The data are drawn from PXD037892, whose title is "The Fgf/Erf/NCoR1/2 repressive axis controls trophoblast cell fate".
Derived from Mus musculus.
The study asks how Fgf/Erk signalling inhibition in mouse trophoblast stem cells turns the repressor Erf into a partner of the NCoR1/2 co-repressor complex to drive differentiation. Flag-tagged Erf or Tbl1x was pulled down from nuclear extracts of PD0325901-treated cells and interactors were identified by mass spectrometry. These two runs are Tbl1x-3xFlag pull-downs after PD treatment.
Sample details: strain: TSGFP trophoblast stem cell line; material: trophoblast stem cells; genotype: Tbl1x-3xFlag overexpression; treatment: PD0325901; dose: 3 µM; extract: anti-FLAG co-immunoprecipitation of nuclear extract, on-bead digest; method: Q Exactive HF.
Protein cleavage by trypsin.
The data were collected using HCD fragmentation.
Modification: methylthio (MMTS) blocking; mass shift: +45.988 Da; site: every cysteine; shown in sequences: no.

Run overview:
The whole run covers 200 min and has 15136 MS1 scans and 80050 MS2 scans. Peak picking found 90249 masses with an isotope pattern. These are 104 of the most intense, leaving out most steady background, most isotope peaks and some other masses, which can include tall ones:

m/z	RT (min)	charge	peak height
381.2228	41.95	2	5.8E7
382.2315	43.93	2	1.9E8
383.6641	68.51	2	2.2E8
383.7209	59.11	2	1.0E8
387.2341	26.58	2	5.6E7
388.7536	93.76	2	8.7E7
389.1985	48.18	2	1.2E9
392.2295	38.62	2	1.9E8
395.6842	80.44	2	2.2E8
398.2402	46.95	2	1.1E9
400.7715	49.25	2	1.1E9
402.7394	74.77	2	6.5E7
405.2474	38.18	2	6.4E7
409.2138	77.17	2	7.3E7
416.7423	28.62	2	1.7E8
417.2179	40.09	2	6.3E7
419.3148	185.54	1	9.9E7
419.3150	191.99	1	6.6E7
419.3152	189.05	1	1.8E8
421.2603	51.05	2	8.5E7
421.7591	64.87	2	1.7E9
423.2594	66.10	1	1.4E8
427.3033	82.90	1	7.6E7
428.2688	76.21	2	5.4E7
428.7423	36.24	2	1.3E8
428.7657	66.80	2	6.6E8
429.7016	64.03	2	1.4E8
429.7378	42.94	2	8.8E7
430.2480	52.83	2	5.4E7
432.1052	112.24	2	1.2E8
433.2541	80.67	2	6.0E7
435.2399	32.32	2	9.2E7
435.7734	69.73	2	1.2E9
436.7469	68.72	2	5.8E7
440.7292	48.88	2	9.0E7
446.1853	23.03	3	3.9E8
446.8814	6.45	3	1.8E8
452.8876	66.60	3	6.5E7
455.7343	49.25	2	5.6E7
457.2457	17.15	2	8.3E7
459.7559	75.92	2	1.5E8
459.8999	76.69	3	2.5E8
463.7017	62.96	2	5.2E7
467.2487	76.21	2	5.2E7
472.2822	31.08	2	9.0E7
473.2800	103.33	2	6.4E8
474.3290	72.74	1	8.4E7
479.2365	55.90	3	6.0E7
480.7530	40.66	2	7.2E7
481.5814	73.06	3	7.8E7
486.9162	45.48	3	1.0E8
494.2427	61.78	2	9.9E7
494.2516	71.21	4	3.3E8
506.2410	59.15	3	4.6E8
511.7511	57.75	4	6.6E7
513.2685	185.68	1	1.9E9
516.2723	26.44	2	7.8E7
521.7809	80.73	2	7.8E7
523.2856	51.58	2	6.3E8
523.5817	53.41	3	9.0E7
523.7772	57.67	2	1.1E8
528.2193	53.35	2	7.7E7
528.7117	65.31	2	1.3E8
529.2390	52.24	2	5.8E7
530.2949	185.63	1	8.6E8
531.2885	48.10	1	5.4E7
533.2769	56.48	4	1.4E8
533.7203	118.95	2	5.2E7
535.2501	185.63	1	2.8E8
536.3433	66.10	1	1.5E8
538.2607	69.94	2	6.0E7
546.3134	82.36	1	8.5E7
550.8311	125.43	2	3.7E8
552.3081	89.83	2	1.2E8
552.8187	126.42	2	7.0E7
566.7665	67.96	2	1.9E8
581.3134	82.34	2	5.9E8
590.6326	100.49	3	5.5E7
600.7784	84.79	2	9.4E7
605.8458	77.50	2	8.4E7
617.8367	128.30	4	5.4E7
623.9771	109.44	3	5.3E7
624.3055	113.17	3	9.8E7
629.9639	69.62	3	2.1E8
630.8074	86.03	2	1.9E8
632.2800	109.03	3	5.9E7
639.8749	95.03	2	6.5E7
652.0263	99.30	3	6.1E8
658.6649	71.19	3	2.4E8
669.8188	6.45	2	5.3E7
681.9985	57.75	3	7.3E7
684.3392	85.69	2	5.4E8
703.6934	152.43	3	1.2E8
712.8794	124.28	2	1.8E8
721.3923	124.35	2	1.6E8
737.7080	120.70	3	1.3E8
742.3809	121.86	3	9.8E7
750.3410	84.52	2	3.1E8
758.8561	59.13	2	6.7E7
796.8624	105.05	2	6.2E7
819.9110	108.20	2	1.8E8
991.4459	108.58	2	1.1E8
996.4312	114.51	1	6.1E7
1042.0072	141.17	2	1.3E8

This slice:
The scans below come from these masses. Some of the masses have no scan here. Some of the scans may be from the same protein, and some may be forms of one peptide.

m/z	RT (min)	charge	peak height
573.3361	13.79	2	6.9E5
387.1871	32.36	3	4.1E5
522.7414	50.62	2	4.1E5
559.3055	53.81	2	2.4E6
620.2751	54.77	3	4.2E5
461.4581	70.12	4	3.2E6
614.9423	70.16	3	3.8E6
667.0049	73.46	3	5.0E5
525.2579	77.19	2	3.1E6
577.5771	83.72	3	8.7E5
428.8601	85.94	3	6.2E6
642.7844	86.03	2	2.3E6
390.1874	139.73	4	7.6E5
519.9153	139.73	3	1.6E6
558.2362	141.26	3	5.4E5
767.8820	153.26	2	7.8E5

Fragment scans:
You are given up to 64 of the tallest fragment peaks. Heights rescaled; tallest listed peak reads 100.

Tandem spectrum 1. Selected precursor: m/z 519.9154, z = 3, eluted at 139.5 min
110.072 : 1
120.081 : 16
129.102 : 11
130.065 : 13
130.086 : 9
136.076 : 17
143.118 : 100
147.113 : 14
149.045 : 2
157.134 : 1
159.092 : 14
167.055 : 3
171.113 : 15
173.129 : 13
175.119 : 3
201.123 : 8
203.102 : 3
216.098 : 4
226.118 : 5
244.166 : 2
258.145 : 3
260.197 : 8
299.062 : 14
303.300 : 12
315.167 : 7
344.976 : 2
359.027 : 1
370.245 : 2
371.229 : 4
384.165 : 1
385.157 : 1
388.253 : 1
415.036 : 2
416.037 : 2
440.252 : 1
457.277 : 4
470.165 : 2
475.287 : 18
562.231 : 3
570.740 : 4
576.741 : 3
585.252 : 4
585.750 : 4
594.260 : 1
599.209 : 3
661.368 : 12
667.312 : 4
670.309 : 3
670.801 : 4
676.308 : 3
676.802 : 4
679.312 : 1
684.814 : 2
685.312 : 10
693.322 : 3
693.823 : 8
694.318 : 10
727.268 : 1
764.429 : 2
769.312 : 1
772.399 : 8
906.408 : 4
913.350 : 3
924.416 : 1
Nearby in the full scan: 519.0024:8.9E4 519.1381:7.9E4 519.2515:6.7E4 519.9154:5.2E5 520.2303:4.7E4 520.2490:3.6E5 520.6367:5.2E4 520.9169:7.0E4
Interpretation: GISLNMEQWSQLK with an aluminium ion in place of three protons (+23.958 Da); the site is not settled
Match probability: 90%
Protein: Activated RNA polymerase II transcriptional coactivator p15 (Sub1, P11031)
Explained peaks:
y1: 147.11
y2: 260.20
y3: 388.25
y4: 475.29
y5: 661.37
y9 2+: 594.26
y11 2+: 694.32
b2: 171.11
b3: 258.15
b4: 371.23
b7: 769.31
y1-H2O: 129.10
y1-NH3: 130.09
y3-H2O: 370.25
y4-H2O: 457.28
y6-NH3: 772.40
y7-H2O: 924.42
y9-H2O 2+: 585.25
y9-NH3 2+: 585.75
y11-H2O 2+: 685.31
a2: 143.12
internal IS-CO: 173.13
internal IS: 201.12
internal SQ: 216.10
internal SLN: 315.17
imm(W): 159.09

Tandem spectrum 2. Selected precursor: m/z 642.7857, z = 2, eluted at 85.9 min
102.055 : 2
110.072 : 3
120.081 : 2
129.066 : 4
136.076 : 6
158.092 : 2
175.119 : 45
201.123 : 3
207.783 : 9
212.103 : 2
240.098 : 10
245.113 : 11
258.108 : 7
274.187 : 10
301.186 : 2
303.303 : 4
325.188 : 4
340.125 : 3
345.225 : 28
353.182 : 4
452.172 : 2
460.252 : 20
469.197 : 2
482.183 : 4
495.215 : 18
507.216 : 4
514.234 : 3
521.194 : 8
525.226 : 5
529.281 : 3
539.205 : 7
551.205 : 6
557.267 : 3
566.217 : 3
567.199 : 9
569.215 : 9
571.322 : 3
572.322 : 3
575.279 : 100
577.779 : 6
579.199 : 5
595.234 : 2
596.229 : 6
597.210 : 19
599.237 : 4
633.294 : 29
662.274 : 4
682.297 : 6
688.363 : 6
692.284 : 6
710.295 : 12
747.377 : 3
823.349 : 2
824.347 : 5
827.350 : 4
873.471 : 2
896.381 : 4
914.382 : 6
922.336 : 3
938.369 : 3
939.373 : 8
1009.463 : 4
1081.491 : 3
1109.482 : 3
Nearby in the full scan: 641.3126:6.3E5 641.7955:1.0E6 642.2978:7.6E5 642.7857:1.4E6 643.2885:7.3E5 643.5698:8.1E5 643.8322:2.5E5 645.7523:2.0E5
Interpretation: EQISDIDDAVR, carrying an aluminium ion in place of three protons (+23.958 Da) at an undetermined site
Match probability: 90%
Protein: Activated RNA polymerase II transcriptional coactivator p15 (Sub1, P11031)
Explained peaks:
y1: 175.12
y2: 274.19
y3: 345.23
y4: 460.25
y5: 575.28
y6: 688.36
y7: 827.35
y8: 914.38
y9 2+: 514.23
b2: 258.11
b5: 597.21
b6: 710.30
y1-NH3: 158.09
y5-H2O: 557.27
y9-H2O: 1009.46
b2-H2O: 240.10
b3-H2O: 353.18
b5-H2O: 579.20
b6-H2O: 692.28
b8-H2O: 922.34
a1: 102.06
a5: 569.22
a6: 682.30
internal IS: 201.12

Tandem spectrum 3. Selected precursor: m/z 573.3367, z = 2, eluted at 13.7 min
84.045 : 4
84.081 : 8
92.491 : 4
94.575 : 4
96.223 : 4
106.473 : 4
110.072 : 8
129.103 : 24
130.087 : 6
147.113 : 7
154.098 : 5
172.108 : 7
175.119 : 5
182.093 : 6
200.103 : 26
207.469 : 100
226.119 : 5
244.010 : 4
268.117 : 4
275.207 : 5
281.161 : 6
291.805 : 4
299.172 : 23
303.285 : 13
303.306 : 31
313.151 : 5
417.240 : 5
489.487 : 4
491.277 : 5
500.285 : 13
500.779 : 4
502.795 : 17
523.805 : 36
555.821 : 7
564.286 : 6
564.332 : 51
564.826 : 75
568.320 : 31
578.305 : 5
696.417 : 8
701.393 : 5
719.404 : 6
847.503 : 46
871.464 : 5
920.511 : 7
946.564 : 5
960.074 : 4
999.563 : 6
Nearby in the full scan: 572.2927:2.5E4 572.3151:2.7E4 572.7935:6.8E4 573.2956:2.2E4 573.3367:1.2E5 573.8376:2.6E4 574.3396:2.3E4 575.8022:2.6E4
Interpretation: QAVPEKPVKK + a sodium ion in place of a proton (+21.982 Da) (site open)
Match probability: 40%
Not ruled out: none of these [60%]
Protein: Activated RNA polymerase II transcriptional coactivator p15 (Sub1, P11031), if the peptide is right
Explained peaks:
y1: 147.11
y2: 275.21
y7: 847.50
y8: 946.56
b2: 200.10
b3: 299.17
b8: 871.46
b9: 999.56
b9 2+: 500.29
y1-H2O: 129.10
y1-NH3: 130.09
b2-H2O: 182.09
b3-H2O: 281.16
b9-H2O 2+: 491.28
a2: 172.11
parent-H2O 2+: 564.33
parent-NH3 2+: 564.83
internal PE[Cation:Na]KPVK: 701.39
imm(Q-NH3): 84.05
imm(K-NH3): 84.08

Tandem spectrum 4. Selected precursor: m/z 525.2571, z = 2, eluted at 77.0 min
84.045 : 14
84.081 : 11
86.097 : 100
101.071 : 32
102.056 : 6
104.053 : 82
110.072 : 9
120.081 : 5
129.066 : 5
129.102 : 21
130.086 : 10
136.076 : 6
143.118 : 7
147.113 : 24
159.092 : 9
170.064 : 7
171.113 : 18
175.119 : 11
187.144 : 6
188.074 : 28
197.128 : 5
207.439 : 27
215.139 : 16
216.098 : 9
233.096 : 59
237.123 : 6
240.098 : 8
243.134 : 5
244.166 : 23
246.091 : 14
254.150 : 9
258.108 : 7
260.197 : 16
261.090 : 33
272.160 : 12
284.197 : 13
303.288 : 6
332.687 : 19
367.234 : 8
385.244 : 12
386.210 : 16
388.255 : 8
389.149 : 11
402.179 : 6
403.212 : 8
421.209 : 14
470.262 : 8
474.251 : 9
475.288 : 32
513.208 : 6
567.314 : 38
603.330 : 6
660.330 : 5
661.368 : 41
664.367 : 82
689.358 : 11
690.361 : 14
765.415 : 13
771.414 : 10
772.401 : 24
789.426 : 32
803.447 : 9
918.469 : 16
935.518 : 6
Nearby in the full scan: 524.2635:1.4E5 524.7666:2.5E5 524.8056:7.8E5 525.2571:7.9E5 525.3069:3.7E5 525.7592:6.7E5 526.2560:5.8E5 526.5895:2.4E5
Against scan 1, this peptide measures about 508.22 Da lighter. Shared peaks include scan 1's y1, y2, y3, y4 and y5. Moved by the same mass: scan 1's b7 to 261.09 (b2 here).
Interpretation: MEQWSQLK
Match probability: 99%
Protein: Activated RNA polymerase II transcriptional coactivator p15 (Sub1, P11031)
Explained peaks:
y1: 147.11
y2: 260.20
y3: 388.26
y4: 475.29
y5: 661.37
y6: 789.43
y7: 918.47
b2: 261.09
b3: 389.15
y1-H2O: 129.10
y1-NH3: 130.09
y6-H2O: 771.41
y6-NH3: 772.40
y6-H2O 2+: 386.21
a2: 233.10
internal SQ: 216.10
internal EQ-H2O: 240.10
internal EQ: 258.11
internal QWS: 402.18
imm(E-H2O): 84.05
imm(K-NH3): 84.08
imm(L/I): 86.10
imm(Q): 101.07
imm(E): 102.06
imm(M): 104.05
imm(W): 159.09

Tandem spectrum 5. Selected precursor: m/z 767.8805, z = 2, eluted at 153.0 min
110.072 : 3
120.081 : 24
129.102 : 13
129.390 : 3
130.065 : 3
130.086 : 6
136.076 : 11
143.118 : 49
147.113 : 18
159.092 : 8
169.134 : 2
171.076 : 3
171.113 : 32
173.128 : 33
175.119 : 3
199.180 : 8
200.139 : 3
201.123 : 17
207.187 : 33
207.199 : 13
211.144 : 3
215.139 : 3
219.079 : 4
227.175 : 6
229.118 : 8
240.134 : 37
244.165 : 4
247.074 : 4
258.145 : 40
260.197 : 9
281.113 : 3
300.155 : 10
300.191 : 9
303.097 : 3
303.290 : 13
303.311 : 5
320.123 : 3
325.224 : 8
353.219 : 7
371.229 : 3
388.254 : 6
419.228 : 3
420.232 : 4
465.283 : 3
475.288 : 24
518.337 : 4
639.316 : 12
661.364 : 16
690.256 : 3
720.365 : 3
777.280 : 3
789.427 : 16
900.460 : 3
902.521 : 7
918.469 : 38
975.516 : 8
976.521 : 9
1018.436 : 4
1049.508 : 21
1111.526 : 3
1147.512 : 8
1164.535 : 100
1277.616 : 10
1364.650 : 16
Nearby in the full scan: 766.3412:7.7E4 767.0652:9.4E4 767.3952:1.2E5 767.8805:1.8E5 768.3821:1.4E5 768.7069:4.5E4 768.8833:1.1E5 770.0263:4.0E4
Compared with scan 1, the neutral mass is about 22.98 Da lighter. The peaks in common include scan 1's b2, b3, b4, y1, y2, y3, y4 and y5.
Interpretation: GISLN[Deamidated]MEQWSQLK
Match probability: 99%
Protein: Activated RNA polymerase II transcriptional coactivator p15 (Sub1, P11031)
Explained peaks:
y1: 147.11
y2: 260.20
y3: 388.25
y4: 475.29
y5: 661.36
y6: 789.43
y7: 918.47
y8: 1049.51
y9: 1164.54
y10: 1277.62
y10 2+: 639.32
y11: 1364.65
b2: 171.11
b3: 258.15
b4: 371.23
b10: 1147.51
y1-H2O: 129.10
y1-NH3: 130.09
y7-H2O: 900.46
b3-H2O: 240.13
b4-H2O: 353.22
a2: 143.12
internal IS-CO: 173.13
internal IS: 201.12
internal N[Deamidated]M-CO: 219.08
internal LN[Deamidated]: 229.12
internal N[Deamidated]M: 247.07
imm(W): 159.09

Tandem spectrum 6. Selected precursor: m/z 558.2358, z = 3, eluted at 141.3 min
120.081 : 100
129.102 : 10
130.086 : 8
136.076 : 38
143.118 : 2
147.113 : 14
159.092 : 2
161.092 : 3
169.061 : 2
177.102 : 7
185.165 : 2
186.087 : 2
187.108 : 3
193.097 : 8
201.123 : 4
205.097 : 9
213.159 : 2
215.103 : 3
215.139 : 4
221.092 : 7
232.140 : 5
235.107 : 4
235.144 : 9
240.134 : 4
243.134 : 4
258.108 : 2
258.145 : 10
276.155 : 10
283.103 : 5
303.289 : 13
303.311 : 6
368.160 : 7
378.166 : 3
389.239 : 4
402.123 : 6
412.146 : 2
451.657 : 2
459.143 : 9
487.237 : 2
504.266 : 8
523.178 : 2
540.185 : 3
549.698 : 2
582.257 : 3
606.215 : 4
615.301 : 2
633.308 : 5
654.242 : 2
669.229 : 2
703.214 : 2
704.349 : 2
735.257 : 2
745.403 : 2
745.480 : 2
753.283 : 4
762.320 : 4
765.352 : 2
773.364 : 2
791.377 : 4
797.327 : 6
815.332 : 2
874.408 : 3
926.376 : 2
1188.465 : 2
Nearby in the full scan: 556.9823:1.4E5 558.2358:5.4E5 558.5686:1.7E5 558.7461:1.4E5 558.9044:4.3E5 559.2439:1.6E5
Interpretation: FGYVDFESAEDLEK with an aluminium ion in place of three protons (+23.958 Da); the site is not settled
Match probability: 90%
Protein: Nucleolin (Ncl, P09405)
Explained peaks:
y1: 147.11
y2: 276.16
y3: 389.24
y4: 504.27
y5: 633.31
y6: 704.35
y7: 791.38
b2: 205.10
b3: 368.16
b5: 606.22
b6: 753.28
y1-H2O: 129.10
y1-NH3: 130.09
y2-H2O: 258.15
y4-NH3: 487.24
y5-H2O: 615.30
y7-H2O: 773.36
y10-H2O: 1188.47
a2: 177.10
internal GY-CO: 193.10
internal LE-CO: 215.14
internal GY: 221.09
internal LE: 243.13
internal YVD[Cation:Al]: 402.12
internal GYVD[Cation:Al]: 459.14
imm(F): 120.08
imm(Y): 136.08

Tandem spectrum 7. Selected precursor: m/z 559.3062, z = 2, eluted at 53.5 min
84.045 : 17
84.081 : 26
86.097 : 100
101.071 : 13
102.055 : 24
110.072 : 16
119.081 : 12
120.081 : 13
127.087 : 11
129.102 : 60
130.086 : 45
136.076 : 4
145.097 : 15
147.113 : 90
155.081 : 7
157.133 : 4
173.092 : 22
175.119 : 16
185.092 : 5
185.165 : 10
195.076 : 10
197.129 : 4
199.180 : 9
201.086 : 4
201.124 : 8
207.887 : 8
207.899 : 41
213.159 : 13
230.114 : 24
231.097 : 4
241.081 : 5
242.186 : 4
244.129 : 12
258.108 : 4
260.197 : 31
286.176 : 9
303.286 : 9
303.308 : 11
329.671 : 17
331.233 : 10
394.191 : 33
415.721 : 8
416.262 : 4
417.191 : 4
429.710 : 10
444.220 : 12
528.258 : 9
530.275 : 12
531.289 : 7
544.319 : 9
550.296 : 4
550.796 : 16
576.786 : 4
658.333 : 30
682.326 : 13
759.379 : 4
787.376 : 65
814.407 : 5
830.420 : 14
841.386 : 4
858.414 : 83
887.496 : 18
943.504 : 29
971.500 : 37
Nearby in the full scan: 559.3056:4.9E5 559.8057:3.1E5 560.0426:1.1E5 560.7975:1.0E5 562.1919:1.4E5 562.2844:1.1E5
Interpretation: RMEIQEAIK
Match probability: 99%
Protein: SWI/SNF-related matrix-associated actin-dependent regulator of chromatin subfamily D member 2 (Smarcd2, Q99JR8)
Explained peaks:
y1: 147.11
y2: 260.20
y3: 331.23
b3: 417.19
b4: 530.28
b5: 658.33
b5 2+: 329.67
b6: 787.38
b6 2+: 394.19
b7: 858.41
b7 2+: 429.71
b8: 971.50
y1-H2O: 129.10
y1-NH3: 130.09
y2-H2O: 242.19
b7-NH3: 841.39
a6: 759.38
a7: 830.42
a8: 943.50
parent-H2O 2+: 550.30
parent-NH3 2+: 550.80
internal EA-CO: 173.09
internal EA: 201.09
internal QE-CO: 230.11
internal QE: 258.11
imm(E-H2O): 84.05
imm(K-NH3): 84.08
imm(L/I): 86.10
imm(Q): 101.07
imm(E): 102.06

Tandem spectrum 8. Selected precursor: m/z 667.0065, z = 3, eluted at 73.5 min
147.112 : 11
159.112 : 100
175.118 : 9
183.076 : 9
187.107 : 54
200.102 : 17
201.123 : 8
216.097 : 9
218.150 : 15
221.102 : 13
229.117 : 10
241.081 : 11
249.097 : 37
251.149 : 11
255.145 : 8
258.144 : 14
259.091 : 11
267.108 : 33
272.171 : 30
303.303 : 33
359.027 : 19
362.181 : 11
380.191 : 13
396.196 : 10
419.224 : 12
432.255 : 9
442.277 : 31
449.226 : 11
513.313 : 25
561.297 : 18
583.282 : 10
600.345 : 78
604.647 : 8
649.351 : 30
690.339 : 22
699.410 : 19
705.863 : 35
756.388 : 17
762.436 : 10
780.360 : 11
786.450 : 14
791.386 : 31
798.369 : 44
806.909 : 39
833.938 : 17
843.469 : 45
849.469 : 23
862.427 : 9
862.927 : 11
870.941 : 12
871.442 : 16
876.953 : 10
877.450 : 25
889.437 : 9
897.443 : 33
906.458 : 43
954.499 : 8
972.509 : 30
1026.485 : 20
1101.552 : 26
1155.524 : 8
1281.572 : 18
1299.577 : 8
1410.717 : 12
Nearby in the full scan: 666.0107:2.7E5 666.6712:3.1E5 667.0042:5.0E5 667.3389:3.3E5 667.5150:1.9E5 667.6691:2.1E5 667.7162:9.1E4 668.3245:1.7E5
Interpretation: HLGSTSSQVEEGSVSAGLPR at M+1
Match probability: 90%
Protein: Rho guanine nucleotide exchange factor 18 (Arhgef18, Q6P9R4)
Explained peaks:
y1: 175.12
y2: 272.17
y4: 442.28
y5: 513.31
y6: 600.35
y7: 699.41
y8: 786.45
y9: 843.47
y10: 972.51
y11: 1101.55
b2: 251.15
b6: 583.28
b8: 798.37
b9: 897.44
b9 2+: 449.23
b10: 1026.49
b11: 1155.52
b13: 1299.58
y2-NH3: 255.15
y10-H2O: 954.50
b8-H2O: 780.36
b13-H2O: 1281.57
internal SAG: 216.10
internal LGS: 258.14

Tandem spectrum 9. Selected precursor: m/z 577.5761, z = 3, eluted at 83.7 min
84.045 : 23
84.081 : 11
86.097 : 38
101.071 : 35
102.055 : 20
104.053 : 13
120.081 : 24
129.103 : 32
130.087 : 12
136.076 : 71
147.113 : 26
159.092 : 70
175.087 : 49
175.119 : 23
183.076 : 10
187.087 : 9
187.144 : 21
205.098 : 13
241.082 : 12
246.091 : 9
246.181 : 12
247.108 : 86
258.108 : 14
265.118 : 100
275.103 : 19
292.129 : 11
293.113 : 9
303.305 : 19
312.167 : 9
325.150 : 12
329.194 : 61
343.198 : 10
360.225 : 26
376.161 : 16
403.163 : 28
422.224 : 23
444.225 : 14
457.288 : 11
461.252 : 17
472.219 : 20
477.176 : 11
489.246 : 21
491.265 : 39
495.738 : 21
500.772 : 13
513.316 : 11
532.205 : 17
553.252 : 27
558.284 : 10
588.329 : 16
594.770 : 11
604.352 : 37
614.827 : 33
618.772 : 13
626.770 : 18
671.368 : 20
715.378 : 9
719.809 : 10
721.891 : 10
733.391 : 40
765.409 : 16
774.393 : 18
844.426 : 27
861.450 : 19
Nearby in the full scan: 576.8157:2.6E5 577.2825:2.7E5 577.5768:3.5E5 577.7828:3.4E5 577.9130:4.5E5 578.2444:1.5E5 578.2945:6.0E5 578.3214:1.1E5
Interpretation: EYWM[Oxidation]DSEGEMKPGR
Match probability: 98%
Protein: Activated RNA polymerase II transcriptional coactivator p15 (Sub1, P11031)
Explained peaks:
y1: 175.12
y3: 329.19
y4: 457.29
y5: 588.33
y7: 774.39
y9 2+: 495.74
y10 2+: 553.25
y11 2+: 626.77
y12 2+: 719.81
b2: 293.11
y3-NH3: 312.17
y11-CH4SO 2+: 594.77
b2-H2O: 275.10
a1: 102.06
a2: 265.12
imm(E-H2O): 84.05
imm(K-NH3): 84.08
imm(M): 104.05
imm(Y): 136.08
imm(W): 159.09

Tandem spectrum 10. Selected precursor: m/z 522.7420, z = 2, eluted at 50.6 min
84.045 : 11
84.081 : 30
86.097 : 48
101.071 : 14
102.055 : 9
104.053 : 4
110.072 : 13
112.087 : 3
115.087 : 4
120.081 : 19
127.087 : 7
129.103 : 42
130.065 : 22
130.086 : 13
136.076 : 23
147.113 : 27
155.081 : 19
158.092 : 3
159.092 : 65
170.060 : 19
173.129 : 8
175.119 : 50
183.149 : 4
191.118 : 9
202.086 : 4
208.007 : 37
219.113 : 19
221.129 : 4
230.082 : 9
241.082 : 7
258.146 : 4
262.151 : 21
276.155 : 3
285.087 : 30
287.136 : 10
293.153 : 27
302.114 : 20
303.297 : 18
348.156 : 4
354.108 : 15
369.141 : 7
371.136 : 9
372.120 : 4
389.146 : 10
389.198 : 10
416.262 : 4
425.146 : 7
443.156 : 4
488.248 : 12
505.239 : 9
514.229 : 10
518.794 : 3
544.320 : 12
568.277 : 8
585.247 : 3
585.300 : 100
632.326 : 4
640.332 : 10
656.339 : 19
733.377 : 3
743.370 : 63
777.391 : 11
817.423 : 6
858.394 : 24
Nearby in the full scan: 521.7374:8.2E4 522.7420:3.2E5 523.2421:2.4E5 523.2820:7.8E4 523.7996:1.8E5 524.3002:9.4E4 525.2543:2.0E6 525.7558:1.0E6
Interpretation: WDSAPPESR
Match probability: 99%
Protein: Rho guanine nucleotide exchange factor 18 (Arhgef18, Q6P9R4)
Explained peaks:
y1: 175.12
y2: 262.15
y4: 488.25
y5: 585.30
y5 2+: 293.15
y6: 656.34
y7: 743.37
y8: 858.39
b2: 302.11
b3: 389.15
y1-NH3: 158.09
y5-NH3: 568.28
b3-H2O: 371.14
parent-NH3 2+: 514.23
imm(E-H2O): 84.05
imm(E): 102.06
imm(R-NH3): 112.09
imm(W): 159.09

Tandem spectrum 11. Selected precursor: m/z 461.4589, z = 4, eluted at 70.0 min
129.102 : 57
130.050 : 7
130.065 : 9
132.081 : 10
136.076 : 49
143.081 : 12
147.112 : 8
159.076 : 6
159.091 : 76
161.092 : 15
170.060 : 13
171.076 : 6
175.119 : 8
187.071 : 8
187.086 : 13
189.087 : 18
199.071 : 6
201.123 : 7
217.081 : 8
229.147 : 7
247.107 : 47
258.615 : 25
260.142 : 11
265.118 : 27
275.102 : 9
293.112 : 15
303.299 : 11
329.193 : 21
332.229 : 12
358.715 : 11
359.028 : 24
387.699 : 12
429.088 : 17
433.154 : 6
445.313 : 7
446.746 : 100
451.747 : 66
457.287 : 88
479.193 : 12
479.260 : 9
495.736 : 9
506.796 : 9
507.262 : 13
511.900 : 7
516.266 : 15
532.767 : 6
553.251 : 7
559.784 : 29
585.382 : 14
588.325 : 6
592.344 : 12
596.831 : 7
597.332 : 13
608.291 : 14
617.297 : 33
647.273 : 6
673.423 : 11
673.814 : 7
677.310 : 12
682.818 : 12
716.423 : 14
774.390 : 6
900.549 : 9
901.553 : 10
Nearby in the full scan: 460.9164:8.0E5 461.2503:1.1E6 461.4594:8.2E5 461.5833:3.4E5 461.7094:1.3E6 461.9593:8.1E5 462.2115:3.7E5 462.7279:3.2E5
Interpretation: EYWMDSEGEMKPGRK
Match probability: 99%
Protein: Activated RNA polymerase II transcriptional coactivator p15 (Sub1, P11031)
Explained peaks:
y1: 147.11
y4: 457.29
y4 2+: 229.15
y5: 585.38
y6: 716.42
y6 2+: 358.72
y8 2+: 451.75
y9 2+: 516.27
y10 2+: 559.78
y11 2+: 617.30
y12 2+: 682.82
b2: 293.11
b3: 479.19
y1-H2O: 129.10
y9-H2O 2+: 507.26
y11-H2O 2+: 608.29
y12-H2O 2+: 673.81
b2-H2O: 275.10
a2: 265.12
internal EG-CO: 159.08
internal EG: 187.07
internal SE-CO: 189.09
internal SE-H2O: 199.07
internal SE: 217.08
internal MK: 260.14
internal WMD: 433.15
imm(Y): 136.08
imm(W): 159.09

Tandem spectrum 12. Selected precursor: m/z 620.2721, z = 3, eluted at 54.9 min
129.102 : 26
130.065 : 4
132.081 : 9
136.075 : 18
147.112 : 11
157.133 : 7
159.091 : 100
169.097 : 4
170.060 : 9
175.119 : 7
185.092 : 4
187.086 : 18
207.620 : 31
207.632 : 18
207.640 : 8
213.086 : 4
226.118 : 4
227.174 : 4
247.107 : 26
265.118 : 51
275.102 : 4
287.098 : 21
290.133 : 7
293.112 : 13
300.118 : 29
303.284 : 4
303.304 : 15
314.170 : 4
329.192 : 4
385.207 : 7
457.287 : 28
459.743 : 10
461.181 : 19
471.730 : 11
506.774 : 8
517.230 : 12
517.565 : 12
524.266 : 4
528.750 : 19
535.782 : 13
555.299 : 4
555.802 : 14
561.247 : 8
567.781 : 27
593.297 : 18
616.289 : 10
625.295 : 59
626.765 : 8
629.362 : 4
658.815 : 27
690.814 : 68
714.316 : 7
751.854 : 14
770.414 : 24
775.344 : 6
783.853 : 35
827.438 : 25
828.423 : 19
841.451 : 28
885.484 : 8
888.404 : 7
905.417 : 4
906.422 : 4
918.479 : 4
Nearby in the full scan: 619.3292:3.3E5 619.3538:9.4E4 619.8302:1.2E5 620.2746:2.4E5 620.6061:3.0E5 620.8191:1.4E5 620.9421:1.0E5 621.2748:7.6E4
Against scan 11, this peptide measures about 15.99 Da heavier. Shared peaks include that scan's b2, y1 and y4. Moved by the same mass, divided by the ion's charge: that scan's y8 2+ to 459.74, y9 2+ to 524.27, y10 2+ to 567.78, y11 2+ to 625.30, y12 2+ to 690.81.
Interpretation: EYWMDSEGEM[Oxidation]KPGRK
Match probability: 99%
Protein: Activated RNA polymerase II transcriptional coactivator p15 (Sub1, P11031)
Explained peaks:
y1: 147.11
y4: 457.29
y8: 918.48
y8 2+: 459.74
y9 2+: 524.27
y10 2+: 567.78
y11 2+: 625.30
y12 2+: 690.81
y13 2+: 783.85
b2: 293.11
y1-H2O: 129.10
y10-CH4SO 2+: 535.78
y11-CH4SO 2+: 593.30
y11-H2O 2+: 616.29
y12-CH4SO 2+: 658.82
y13-CH4SO 2+: 751.85
y13-NH3 2+: 775.34
b2-H2O: 275.10
b3-H2O: 461.18
a2: 265.12
imm(Y): 136.08
imm(W): 159.09

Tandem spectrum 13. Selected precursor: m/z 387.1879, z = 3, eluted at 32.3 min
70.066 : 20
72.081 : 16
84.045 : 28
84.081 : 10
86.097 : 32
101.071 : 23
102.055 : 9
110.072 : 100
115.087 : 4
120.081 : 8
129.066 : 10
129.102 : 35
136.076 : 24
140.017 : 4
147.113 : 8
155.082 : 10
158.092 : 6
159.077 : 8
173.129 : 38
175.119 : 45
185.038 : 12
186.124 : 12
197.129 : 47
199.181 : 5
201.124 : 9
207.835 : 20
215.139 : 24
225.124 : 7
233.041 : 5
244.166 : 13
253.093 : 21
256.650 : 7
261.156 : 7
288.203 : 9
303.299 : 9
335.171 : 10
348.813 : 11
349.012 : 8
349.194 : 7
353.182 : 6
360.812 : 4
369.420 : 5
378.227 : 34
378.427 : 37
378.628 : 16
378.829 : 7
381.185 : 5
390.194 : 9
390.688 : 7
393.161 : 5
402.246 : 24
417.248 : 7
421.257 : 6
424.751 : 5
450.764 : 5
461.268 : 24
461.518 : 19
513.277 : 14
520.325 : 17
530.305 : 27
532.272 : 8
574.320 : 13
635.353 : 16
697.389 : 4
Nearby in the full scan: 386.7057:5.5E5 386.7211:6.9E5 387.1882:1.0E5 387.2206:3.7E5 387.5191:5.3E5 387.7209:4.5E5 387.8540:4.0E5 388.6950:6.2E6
Interpretation: QAYQHDLER
Match probability: 95%
Protein: Rho guanine nucleotide exchange factor 18 (Arhgef18, Q6P9R4)
Explained peaks:
y1: 175.12
y3: 417.25
y4: 532.27
y5 2+: 335.17
y1-NH3: 158.09
y6-H2O 2+: 390.19
y6-NH3 2+: 390.69
a1: 101.07
parent-H2O 3+: 381.19
imm(E-H2O): 84.05
imm(L/I): 86.10
imm(E): 102.06
imm(H): 110.07
imm(Y): 136.08

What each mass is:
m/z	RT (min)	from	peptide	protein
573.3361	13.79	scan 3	QAVPEKPVKK with a sodium ion in place of a proton (+21.982 Da); the site is not settled (only a guess)	Sub1, if the peptide is right
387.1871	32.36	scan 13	QAYQHDLER	Arhgef18
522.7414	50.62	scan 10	WDSAPPESR	Arhgef18
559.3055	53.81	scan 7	RMEIQEAIK	Smarcd2
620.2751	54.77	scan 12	EYWMDSEGEM[Oxidation]KPGRK	Sub1
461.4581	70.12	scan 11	EYWMDSEGEMKPGRK	Sub1
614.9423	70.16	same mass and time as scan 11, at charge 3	EYWMDSEGEMKPGRK	Sub1
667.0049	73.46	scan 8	HLGSTSSQVEEGSVSAGLPR at M+1	Arhgef18
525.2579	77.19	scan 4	MEQWSQLK	Sub1
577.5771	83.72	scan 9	EYWM[Oxidation]DSEGEMKPGR	Sub1
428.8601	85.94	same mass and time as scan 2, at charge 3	EQISDIDDAVR, carrying an aluminium ion in place of three protons (+23.958 Da) at an undetermined site	Sub1
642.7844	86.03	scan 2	EQISDIDDAVR with an aluminium ion in place of three protons (+23.958 Da); the site is not settled	Sub1
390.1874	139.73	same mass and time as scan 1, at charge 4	GISLNMEQWSQLK with an aluminium ion in place of three protons (+23.958 Da); the site is not settled	Sub1
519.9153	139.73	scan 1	GISLNMEQWSQLK and an aluminium ion in place of three protons (+23.958 Da), position not fixed by the fragments	Sub1
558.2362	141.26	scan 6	FGYVDFESAEDLEK, carrying an aluminium ion in place of three protons (+23.958 Da) at an undetermined site	Ncl
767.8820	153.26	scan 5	GISLN[Deamidated]MEQWSQLK	Sub1

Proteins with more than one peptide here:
- Scans 1, 2, 4, 5, 9, 11 and 12: 5 peptides of Activated RNA polymerase II transcriptional coactivator p15 (Sub1, P11031). These scans cover residues 87-125 of its 127 residues. Scan 3 may belong here too.
- Scans 8, 10 and 13: 3 peptides of Rho guanine nucleotide exchange factor 18 (Arhgef18, Q6P9R4). These scans cover residues 929-948, 1152-1160 and 1247-1255 of its 1405 residues.